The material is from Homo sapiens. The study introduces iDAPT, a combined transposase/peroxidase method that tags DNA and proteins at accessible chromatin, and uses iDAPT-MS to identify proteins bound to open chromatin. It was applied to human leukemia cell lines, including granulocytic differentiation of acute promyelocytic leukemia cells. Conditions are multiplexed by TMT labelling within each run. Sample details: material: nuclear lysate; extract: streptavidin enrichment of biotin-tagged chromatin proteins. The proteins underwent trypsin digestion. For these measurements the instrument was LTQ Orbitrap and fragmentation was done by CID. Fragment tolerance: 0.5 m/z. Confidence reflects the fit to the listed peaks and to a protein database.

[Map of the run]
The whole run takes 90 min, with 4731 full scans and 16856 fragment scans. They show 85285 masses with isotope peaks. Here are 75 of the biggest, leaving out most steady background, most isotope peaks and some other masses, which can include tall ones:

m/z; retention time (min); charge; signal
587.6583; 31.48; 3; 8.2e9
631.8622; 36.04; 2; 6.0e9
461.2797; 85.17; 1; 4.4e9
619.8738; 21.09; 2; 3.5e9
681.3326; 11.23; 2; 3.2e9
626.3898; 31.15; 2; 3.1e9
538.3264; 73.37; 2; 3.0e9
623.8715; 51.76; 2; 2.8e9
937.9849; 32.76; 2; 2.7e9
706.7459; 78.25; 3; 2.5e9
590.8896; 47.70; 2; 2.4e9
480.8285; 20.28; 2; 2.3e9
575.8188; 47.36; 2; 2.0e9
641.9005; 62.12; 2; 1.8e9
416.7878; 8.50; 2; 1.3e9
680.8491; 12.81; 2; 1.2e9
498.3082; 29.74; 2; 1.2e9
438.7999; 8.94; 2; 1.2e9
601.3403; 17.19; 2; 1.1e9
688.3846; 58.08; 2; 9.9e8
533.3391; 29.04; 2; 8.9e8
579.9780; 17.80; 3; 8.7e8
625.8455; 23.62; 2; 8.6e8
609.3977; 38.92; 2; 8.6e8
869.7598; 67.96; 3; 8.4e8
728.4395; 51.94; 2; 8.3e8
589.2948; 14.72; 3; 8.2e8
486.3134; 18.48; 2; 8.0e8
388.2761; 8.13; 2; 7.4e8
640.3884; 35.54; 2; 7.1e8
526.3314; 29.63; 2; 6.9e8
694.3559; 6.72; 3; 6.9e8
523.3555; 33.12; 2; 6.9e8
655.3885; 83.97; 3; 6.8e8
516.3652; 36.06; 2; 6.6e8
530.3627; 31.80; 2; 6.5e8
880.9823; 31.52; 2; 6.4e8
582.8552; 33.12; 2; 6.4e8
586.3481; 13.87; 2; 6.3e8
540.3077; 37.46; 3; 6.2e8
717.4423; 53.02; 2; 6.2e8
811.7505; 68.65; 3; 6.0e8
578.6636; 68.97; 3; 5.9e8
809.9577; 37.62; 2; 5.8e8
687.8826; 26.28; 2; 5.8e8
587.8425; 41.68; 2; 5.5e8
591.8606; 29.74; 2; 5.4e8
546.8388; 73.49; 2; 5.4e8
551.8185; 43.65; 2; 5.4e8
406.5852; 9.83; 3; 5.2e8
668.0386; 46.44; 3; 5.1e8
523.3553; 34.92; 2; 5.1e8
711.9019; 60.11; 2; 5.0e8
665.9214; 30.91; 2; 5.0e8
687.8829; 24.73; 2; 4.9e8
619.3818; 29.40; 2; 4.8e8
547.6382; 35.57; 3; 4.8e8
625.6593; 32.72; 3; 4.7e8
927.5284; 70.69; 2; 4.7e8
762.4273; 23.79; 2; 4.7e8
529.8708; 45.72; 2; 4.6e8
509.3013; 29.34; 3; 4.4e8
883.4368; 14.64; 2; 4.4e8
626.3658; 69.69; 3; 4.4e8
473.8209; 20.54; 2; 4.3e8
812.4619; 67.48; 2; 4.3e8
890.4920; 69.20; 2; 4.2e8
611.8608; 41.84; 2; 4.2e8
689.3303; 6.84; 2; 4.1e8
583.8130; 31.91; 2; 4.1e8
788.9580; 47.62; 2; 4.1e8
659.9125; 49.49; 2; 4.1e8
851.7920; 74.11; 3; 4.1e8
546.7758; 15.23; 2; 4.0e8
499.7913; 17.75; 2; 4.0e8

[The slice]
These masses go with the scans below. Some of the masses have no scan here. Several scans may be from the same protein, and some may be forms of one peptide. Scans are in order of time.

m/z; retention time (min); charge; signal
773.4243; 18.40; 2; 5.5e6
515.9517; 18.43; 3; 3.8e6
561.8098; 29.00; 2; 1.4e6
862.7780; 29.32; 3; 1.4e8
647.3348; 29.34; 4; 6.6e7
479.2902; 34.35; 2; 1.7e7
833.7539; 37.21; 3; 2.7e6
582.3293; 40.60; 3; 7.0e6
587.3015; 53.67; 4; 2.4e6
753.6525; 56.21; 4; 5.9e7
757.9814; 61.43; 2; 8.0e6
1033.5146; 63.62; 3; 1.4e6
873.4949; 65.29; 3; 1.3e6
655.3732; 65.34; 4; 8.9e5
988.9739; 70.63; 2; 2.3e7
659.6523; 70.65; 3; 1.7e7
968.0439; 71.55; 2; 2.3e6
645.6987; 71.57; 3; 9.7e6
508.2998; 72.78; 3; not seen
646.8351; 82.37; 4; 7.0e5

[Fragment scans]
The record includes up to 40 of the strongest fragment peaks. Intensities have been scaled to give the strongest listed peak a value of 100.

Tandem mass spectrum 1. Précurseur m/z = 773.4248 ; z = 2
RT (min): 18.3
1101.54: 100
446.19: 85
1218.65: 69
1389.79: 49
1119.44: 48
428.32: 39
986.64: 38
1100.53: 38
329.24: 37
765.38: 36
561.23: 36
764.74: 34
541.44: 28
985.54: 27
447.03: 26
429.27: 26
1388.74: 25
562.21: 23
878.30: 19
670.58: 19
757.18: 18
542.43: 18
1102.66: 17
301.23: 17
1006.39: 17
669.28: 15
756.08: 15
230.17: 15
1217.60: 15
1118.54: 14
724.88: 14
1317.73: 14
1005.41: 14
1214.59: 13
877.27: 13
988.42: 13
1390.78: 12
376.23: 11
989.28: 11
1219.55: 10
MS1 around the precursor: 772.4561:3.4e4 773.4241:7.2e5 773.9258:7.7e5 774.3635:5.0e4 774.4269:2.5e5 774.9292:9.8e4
Ion assignments: 446.19 -> y4, 561.23 -> y5, 877.27 -> y8, 1005.41 -> y9, 1118.54 -> y10, 1217.60 -> y11, 329.24 -> b1, 428.32 -> b2, 541.44 -> b3, 985.54 -> b7, 1100.53 -> b8, 988.42 -> y9-NH3, 1101.54 -> y10-NH3, 301.23 -> a1, 764.74 -> precursor-H2O²⁺, 765.38 -> precursor-NH3²⁺, 447.03 -> y4 M+1, 1102.66 -> y10-NH3 M+1
Plausible peptides:
#1 [TMT6plex]-VVIQSNDDIASR (99%)

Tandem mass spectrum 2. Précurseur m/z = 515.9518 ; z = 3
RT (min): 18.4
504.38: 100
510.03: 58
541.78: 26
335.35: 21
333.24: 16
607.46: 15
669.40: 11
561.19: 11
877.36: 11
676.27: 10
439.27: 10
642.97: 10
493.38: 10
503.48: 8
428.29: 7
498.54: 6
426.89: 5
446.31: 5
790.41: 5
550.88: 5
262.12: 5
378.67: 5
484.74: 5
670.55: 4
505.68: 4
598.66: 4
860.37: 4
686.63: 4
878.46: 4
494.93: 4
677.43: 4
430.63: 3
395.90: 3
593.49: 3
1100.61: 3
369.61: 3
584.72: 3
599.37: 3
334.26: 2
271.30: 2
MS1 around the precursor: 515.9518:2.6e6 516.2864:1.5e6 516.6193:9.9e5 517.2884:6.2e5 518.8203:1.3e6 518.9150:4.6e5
Same neutral mass as scan 1, in a different charge state and at about the same time. Shared peaks include scan 1's b2, b8, y4, y5 and y8.
Ion assignments: 262.12 -> y2, 333.24 -> y3, 446.31 -> y4, 561.19 -> y5, 676.27 -> y6, 790.41 -> y7, 395.90 -> y7²⁺, 877.36 -> y8, 439.27 -> y8²⁺, 503.48 -> y9²⁺, 428.29 -> b2, 669.40 -> b4, 335.35 -> b4²⁺, 493.38 -> b7²⁺, 1100.61 -> b8, 607.46 -> b9²⁺, 642.97 -> b10²⁺, 860.37 -> y8-NH3, 426.89 -> b6-H2O²⁺, 541.78 -> b8-H2O²⁺, 510.03 -> precursor-H2O³⁺, 670.55 -> b4 M+1, 878.46 -> y8 M+1
Plausible peptides:
#1 [TMT6plex]-VVIQSNDDIASR (99%)

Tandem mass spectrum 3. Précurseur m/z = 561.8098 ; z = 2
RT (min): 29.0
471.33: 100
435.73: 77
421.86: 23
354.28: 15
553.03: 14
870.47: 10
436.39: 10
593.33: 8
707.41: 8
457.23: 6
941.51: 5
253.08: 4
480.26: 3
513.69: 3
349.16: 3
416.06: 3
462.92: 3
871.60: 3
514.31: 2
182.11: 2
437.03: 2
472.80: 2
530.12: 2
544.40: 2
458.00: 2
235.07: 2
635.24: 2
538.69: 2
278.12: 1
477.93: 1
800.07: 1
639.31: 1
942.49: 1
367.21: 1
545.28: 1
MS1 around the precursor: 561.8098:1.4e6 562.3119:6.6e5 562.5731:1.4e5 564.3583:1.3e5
Ion assignments: 182.11 -> y1, 253.08 -> y2, 416.06 -> y3, 367.21 -> b1, 480.26 -> b2, 593.33 -> b3, 707.41 -> b4, 354.28 -> b4²⁺, 870.47 -> b5, 435.73 -> b5²⁺, 941.51 -> b6, 471.33 -> b6²⁺, 553.03 -> precursor-H2O²⁺, 871.60 -> b5 M+1, 942.49 -> b6 M+1
Plausible peptides:
#1 [TMT6plex]-HLLNYAY (99%)

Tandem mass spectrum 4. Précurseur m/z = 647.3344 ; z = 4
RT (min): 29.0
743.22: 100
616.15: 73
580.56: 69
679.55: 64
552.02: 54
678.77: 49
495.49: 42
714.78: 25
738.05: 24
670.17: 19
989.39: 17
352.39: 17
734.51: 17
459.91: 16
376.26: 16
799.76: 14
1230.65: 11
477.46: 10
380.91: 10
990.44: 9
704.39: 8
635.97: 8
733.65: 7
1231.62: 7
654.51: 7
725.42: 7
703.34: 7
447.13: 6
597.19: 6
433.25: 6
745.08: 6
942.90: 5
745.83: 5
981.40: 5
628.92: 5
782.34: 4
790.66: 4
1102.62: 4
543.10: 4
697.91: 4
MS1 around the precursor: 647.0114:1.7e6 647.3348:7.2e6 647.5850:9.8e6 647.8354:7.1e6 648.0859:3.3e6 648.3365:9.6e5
Ion assignments: 376.26 -> y1, 477.46 -> y2, 703.34 -> y4, 352.39 -> y4²⁺, 380.91 -> y5²⁺, 678.77 -> y11²⁺, 714.78 -> y12²⁺, 743.22 -> y13²⁺, 799.76 -> y14²⁺, 459.91 -> b6²⁺, 989.39 -> b7, 1102.62 -> b8, 552.02 -> b8²⁺, 580.56 -> b9²⁺, 1230.65 -> b10, 616.15 -> b10²⁺, 495.49 -> b7²⁺ or y7²⁺, 670.17 -> y11-H2O²⁺ or y11-NH3²⁺, 1231.62 -> b10 M+1
Plausible peptides:
#1 [TMT6plex]-EEETEAAIGAPPTATEGPETK[TMT6plex] (90%)

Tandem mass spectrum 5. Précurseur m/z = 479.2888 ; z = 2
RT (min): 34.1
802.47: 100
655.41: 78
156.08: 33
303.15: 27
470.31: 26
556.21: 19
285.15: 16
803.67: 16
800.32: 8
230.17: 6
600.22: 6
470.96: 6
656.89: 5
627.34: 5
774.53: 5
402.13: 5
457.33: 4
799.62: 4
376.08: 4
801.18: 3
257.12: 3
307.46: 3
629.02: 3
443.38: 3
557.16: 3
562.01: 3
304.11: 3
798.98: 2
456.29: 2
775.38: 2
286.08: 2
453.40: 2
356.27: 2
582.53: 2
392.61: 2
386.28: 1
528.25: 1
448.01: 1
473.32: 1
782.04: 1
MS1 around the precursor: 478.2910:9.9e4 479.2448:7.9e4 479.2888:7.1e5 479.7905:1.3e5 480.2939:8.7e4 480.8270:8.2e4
Ion assignments: 156.08 -> y1, 303.15 -> y2, 402.13 -> y3, 443.38 -> b3, 556.21 -> b4, 655.41 -> b5, 802.47 -> b6, 285.15 -> y2-H2O, 774.53 -> a6, 470.31 -> precursor-H2O²⁺, 557.16 -> b4 M+1
Plausible peptides:
#1 [TMT6plex]-VGGLVFH (99%)

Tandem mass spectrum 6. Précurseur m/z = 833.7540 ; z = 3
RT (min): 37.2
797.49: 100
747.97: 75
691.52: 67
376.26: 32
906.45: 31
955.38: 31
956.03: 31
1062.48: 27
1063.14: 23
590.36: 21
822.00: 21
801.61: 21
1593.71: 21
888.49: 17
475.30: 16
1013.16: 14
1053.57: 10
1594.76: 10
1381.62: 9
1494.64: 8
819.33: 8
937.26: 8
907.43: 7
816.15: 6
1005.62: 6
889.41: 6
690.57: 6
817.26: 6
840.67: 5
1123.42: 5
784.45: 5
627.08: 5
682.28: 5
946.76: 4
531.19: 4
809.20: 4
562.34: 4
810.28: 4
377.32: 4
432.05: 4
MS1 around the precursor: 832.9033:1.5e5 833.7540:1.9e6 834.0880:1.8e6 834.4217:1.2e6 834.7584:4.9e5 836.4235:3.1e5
Ion assignments: 376.26 -> y1, 475.30 -> y2, 590.36 -> y3, 819.33 -> y5, 906.45 -> y6, 1005.62 -> y7, 809.20 -> b5, 937.26 -> b6, 1123.42 -> b8, 562.34 -> b8²⁺, 627.08 -> b9²⁺, 1381.62 -> b10, 1494.64 -> b11, 747.97 -> b11²⁺, 1593.71 -> b12, 797.49 -> b12²⁺, 955.38 -> b15²⁺, 1013.16 -> b16²⁺, 888.49 -> y6-H2O, 682.28 -> b10-H2O²⁺, 1053.57 -> b17-H2O²⁺, 531.19 -> a3, 691.52 -> b10²⁺ or y4, 377.32 -> y1 M+1, 907.43 -> y6 M+1, 1594.76 -> b12 M+1
Plausible peptides:
#1 [TMT6plex]-EAESYQGEEELVSQTDVK[TMT6plex] (99%)

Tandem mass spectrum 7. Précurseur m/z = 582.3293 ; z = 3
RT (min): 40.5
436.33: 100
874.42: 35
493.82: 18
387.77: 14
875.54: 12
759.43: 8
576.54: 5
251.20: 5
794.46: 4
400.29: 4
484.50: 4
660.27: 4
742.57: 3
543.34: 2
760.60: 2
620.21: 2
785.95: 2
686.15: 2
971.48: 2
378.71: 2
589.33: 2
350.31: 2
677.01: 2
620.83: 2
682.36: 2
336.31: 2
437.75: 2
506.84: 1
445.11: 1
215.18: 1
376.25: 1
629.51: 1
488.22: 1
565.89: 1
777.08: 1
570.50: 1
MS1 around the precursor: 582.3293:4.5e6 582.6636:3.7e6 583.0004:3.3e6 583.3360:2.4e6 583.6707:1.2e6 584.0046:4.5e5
Ion assignments: 660.27 -> y6, 759.43 -> y7, 874.42 -> y8, 251.20 -> b2²⁺, 436.33 -> b6²⁺, 493.82 -> b7²⁺, 543.34 -> b8²⁺, 742.57 -> b12²⁺, 785.95 -> b13²⁺, 620.21 -> b10-H2O²⁺, 576.54 -> precursor-H2O³⁺, 760.60 -> y7 M+1, 875.54 -> y8 M+1
Plausible peptides:
#1 [TMT6plex]-RDVVGN[Deamidated]DVATILSR (99%)

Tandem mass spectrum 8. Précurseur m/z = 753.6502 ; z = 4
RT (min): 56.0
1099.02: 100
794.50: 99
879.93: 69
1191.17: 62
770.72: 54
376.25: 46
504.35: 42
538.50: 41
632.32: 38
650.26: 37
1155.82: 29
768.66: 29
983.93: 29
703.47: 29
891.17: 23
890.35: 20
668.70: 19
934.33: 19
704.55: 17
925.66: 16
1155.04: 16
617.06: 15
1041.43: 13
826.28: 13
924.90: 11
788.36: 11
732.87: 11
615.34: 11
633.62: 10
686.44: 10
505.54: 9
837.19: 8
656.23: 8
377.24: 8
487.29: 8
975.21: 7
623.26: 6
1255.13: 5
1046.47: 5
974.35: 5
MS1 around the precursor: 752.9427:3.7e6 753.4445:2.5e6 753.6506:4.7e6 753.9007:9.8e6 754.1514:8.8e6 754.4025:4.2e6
Ion assignments: 376.25 -> y1, 504.35 -> y2, 632.32 -> y3, 703.47 -> y4, 1046.47 -> y7, 617.06 -> y9²⁺, 538.50 -> b5²⁺, 668.70 -> b7²⁺, 768.66 -> b9²⁺, 826.28 -> b10²⁺, 890.35 -> b11²⁺, 934.33 -> b12²⁺, 983.93 -> b13²⁺, 1041.43 -> b14²⁺, 1099.02 -> b15²⁺, 1155.04 -> b16²⁺, 1255.13 -> b18²⁺, 487.29 -> y2-NH3, 615.34 -> y3-NH3, 686.44 -> y4-NH3, 924.90 -> b12-H2O²⁺, 974.35 -> b13-H2O²⁺, 377.24 -> y1 M+1, 505.54 -> y2 M+1, 704.55 -> y4 M+1
Plausible peptides:
#1 [TMT6plex]-K[TMT6plex]PDYLPYAEDESVDDLAQQK[TMT6plex] (99%)

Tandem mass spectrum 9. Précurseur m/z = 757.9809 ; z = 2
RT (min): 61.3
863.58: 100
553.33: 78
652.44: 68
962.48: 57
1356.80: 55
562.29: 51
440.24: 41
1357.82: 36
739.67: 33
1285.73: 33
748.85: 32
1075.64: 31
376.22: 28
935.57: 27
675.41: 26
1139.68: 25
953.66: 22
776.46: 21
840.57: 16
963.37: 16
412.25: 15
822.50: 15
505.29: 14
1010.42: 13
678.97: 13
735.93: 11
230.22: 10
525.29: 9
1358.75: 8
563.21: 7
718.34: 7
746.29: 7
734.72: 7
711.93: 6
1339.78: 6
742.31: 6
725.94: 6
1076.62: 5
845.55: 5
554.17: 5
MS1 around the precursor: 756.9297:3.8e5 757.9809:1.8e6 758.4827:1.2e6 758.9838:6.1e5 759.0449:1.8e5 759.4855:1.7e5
Ion assignments: 376.22 -> y1, 505.29 -> y2, 562.29 -> y3, 675.41 -> y4, 776.46 -> y5, 863.58 -> y6, 962.48 -> y7, 1075.64 -> y8, 440.24 -> b2, 553.33 -> b3, 652.44 -> b4, 739.67 -> b5, 840.57 -> b6, 953.66 -> b7, 1139.68 -> b9, 845.55 -> y6-H2O, 822.50 -> b6-H2O, 935.57 -> b7-H2O, 412.25 -> a2, 525.29 -> a3, 748.85 -> precursor-H2O²⁺, 554.17 -> b3 M+1, 563.21 -> y3 M+1, 963.37 -> y7 M+1, 1076.62 -> y8 M+1
Plausible peptides:
#1 [TMT6plex]-PLLVSTLGEK[TMT6plex] (99%)

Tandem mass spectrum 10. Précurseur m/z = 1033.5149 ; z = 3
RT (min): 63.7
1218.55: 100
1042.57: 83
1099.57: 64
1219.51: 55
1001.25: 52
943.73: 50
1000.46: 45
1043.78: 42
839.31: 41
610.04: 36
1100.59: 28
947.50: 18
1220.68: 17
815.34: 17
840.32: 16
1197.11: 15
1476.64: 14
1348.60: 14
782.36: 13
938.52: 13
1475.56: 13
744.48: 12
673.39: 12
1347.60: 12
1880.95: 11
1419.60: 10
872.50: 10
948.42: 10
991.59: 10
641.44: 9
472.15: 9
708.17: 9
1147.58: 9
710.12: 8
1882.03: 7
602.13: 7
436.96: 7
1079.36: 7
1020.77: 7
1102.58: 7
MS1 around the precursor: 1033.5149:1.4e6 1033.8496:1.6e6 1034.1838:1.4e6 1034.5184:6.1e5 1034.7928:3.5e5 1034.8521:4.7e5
Ion assignments: 947.50 -> y8, 1218.55 -> y11, 610.04 -> y11²⁺, 1347.60 -> y12, 710.12 -> y13²⁺, 1475.56 -> y14, 1000.46 -> y19²⁺, 602.13 -> b4, 673.39 -> b5, 744.48 -> b6, 815.34 -> b7, 872.50 -> b8, 436.96 -> b8²⁺, 1042.57 -> b10, 1099.57 -> b11, 1880.95 -> b19, 991.59 -> y19-H2O²⁺, 1419.60 -> b28²⁺ or b15-H2O, 948.42 -> y8 M+1, 1100.59 -> b11 M+1, 1219.51 -> y11 M+1, 1476.64 -> y14 M+1, 1882.03 -> b19 M+1
Plausible peptides:
#1 [TMT6plex]-ETAAAAAGAVGPPGSWGAEPSSPAFEQLSR (90%)

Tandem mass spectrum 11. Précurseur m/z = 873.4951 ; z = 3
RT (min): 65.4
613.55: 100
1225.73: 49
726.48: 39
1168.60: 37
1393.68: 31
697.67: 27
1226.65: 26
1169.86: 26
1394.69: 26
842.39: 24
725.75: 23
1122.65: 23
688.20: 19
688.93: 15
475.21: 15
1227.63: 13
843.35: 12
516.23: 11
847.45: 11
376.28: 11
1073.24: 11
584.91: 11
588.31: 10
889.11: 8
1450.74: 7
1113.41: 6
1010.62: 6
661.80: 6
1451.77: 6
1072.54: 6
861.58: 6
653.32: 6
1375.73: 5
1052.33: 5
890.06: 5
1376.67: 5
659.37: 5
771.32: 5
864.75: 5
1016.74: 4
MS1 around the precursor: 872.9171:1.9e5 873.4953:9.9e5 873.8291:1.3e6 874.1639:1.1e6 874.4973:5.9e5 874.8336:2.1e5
Ion assignments: 376.28 -> y1, 475.21 -> y2, 588.31 -> y3, 659.37 -> y4, 847.45 -> y6, 1225.73 -> y10, 613.55 -> y10²⁺, 1450.74 -> y13, 725.75 -> y13²⁺, 889.11 -> y17²⁺, 1052.33 -> y21²⁺, 516.23 -> b3, 771.32 -> b6, 842.39 -> b7, 1010.62 -> b9, 1168.60 -> b11, 584.91 -> b11²⁺, 661.80 -> b13²⁺, 1393.68 -> b14, 697.67 -> b14²⁺, 1072.54 -> b22²⁺, 1375.73 -> b14-H2O, 843.35 -> b7 M+1, 1226.65 -> y10 M+1, 1394.69 -> b14 M+1, 1451.77 -> y13 M+1
Plausible peptides:
#1 [TMT6plex]-TGQPGTAPAGTPGAPPLAGMAIVK[TMT6plex] (99%)

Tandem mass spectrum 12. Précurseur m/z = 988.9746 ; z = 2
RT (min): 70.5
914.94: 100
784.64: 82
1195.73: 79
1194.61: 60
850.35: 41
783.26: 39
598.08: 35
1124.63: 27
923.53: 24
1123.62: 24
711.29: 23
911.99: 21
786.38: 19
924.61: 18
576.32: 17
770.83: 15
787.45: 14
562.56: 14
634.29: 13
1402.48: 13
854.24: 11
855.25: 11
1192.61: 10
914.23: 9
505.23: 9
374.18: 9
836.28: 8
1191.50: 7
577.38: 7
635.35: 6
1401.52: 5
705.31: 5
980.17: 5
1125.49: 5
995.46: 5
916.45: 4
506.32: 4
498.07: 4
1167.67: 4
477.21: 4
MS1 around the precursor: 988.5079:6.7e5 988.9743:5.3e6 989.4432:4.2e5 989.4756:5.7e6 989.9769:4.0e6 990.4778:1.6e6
Ion assignments: 783.26 -> y6, 854.24 -> y7, 1191.50 -> y10, 1401.52 -> y12, 505.23 -> b2, 576.32 -> b3, 786.38 -> b5, 923.53 -> b6, 1123.62 -> b8, 562.56 -> b8²⁺, 1194.61 -> b9, 598.08 -> b9²⁺, 784.64 -> b12²⁺, 850.35 -> b13²⁺, 914.94 -> b14²⁺, 836.28 -> y7-H2O, 477.21 -> a2, 980.17 -> precursor-H2O²⁺, 506.32 -> b2 M+1, 577.38 -> b3 M+1, 924.61 -> b6 M+1
Plausible peptides:
#1 [TMT6plex]-QFAPIHAEAPEFMEM (99%)

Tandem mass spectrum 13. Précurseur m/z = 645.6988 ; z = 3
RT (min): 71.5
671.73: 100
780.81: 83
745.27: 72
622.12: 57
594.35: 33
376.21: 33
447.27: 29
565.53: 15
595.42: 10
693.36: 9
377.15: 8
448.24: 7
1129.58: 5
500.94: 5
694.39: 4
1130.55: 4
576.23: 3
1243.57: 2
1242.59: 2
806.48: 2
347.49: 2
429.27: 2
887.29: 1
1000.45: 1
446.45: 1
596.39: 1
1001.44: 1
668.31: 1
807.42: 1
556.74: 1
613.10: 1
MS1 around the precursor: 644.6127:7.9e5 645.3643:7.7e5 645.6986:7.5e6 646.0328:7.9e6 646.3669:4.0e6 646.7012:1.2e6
Ion assignments: 376.21 -> y1, 447.27 -> y2, 594.35 -> y3, 693.36 -> y4, 806.48 -> y5, 1000.45 -> b7, 500.94 -> b7²⁺, 1129.58 -> b8, 565.53 -> b8²⁺, 1242.59 -> b9, 622.12 -> b9²⁺, 671.73 -> b10²⁺, 745.27 -> b11²⁺, 780.81 -> b12²⁺, 576.23 -> y3-H2O, 377.15 -> y1 M+1, 448.24 -> y2 M+1, 595.42 -> y3 M+1, 694.39 -> y4 M+1, 1130.55 -> b8 M+1
Plausible peptides:
#1 [TMT6plex]-DLEGENIEIVFAK[TMT6plex] (99%)

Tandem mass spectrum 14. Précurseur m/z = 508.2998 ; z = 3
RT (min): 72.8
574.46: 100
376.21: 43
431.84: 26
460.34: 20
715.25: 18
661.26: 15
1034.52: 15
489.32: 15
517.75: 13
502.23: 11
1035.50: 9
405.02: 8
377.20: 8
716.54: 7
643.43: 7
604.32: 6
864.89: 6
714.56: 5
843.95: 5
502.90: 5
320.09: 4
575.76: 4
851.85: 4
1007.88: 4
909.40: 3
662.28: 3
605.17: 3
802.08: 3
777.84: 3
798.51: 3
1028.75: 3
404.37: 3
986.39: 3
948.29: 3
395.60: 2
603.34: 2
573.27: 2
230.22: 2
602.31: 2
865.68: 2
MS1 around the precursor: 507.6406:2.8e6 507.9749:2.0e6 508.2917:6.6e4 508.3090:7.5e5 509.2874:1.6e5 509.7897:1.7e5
Ion assignments: 376.21 -> y1, 489.32 -> y2, 604.32 -> y3, 661.26 -> y4, 405.02 -> y5²⁺, 602.31 -> b4, 715.25 -> b5, 431.84 -> b6²⁺, 460.34 -> b7²⁺, 1034.52 -> b8, 517.75 -> b8²⁺, 574.46 -> b9²⁺, 643.43 -> y4-H2O, 502.23 -> precursor-H2O³⁺, 377.20 -> y1 M+1, 605.17 -> y3 M+1, 662.28 -> y4 M+1, 1035.50 -> b8 M+1
Plausible peptides:
#1 [TMT6plex]-SGLDIFGDLK[TMT6plex] (99%)

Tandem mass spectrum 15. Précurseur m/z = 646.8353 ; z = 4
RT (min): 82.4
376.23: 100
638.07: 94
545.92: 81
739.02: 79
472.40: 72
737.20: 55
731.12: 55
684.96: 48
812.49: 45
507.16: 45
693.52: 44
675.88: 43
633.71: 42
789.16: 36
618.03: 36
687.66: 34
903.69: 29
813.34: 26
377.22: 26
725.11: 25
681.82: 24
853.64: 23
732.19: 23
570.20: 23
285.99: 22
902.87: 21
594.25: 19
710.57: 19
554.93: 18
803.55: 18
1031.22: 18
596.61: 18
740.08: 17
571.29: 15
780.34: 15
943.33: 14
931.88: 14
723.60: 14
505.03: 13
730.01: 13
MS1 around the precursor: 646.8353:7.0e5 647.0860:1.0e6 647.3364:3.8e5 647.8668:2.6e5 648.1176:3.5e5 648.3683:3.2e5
Ion assignments: 376.23 -> y1, 507.16 -> y2, 594.25 -> y3, 780.34 -> y5, 505.03 -> y7²⁺, 618.03 -> y9²⁺, 710.57 -> y11²⁺, 739.02 -> y12²⁺, 812.49 -> y13²⁺, 472.40 -> b2, 554.93 -> b8²⁺, 675.88 -> b11²⁺, 789.16 -> b13²⁺, 853.64 -> b14²⁺, 902.87 -> b15²⁺, 931.88 -> b16²⁺, 730.01 -> y12-H2O²⁺, 803.55 -> y13-H2O²⁺, 943.33 -> b7-H2O, 723.60 -> b12-H2O²⁺ or y4, 377.22 -> y1 M+1
Plausible peptides:
#1 [TMT6plex]-ELGEDSTFGNALIEVGESMK[TMT6plex] (99%)

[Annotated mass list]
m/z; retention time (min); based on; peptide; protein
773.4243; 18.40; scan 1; [TMT6plex]-VVIQSNDDIASR; USP9X
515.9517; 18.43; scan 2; [TMT6plex]-VVIQSNDDIASR; USP9X
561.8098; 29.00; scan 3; [TMT6plex]-HLLNYAY; USP9X (or a close relative)
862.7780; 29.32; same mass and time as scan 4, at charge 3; [TMT6plex]-EEETEAAIGAPPTATEGPETK[TMT6plex]; TRIM28
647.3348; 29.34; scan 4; [TMT6plex]-EEETEAAIGAPPTATEGPETK[TMT6plex]; TRIM28
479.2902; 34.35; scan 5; [TMT6plex]-VGGLVFH; KMT2D
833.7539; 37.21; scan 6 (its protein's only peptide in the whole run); [TMT6plex]-EAESYQGEEELVSQTDVK[TMT6plex]; CASP10 (rests on one peptide)
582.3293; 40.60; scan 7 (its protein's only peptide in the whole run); [TMT6plex]-RDVVGN[Deamidated]DVATILSR; WASF2 (rests on one peptide)
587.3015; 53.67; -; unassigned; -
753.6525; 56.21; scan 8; [TMT6plex]-K[TMT6plex]PDYLPYAEDESVDDLAQQK[TMT6plex]; SART1
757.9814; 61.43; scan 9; [TMT6plex]-PLLVSTLGEK[TMT6plex]; MECP2
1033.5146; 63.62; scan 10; [TMT6plex]-ETAAAAAGAVGPPGSWGAEPSSPAFEQLSR; KMT2D
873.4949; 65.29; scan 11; [TMT6plex]-TGQPGTAPAGTPGAPPLAGMAIVK[TMT6plex]; TRIM28
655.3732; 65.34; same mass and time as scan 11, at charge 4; [TMT6plex]-TGQPGTAPAGTPGAPPLAGMAIVK[TMT6plex]; TRIM28
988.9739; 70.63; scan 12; [TMT6plex]-QFAPIHAEAPEFMEM; ATP5F1B
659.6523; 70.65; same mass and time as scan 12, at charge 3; [TMT6plex]-QFAPIHAEAPEFMEM; ATP5F1B
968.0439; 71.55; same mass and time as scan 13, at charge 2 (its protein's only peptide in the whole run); [TMT6plex]-DLEGENIEIVFAK[TMT6plex]; SYNCRIP (rests on one peptide)
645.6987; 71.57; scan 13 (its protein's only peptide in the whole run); [TMT6plex]-DLEGENIEIVFAK[TMT6plex]; SYNCRIP (rests on one peptide)
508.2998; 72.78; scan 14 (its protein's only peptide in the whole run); [TMT6plex]-SGLDIFGDLK[TMT6plex]; SEC11C (rests on one peptide)
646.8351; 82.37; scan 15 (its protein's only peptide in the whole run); [TMT6plex]-ELGEDSTFGNALIEVGESMK[TMT6plex]; SH3GL3 (rests on one peptide)

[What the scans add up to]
- Scans 1, 2 and 3: 2 peptides of Ubiquitin carboxyl-terminal hydrolase 9X (USP9X, Q93008). These scans cover residues 777-788 and 1381-1387 of its 2554 residues. 1 of the peptides could also come from a close relative.
- Scans 4 and 11: 2 peptides of Transcription intermediary factor 1-beta (TRIM28, Q13263). These scans cover residues 531-575 of its 835 residues.
- Scans 5 and 10: 2 peptides of Histone-lysine N-methyltransferase 2D (KMT2D, O14686). These scans cover residues 2705-2734 and 5180-5186 of its 5537 residues.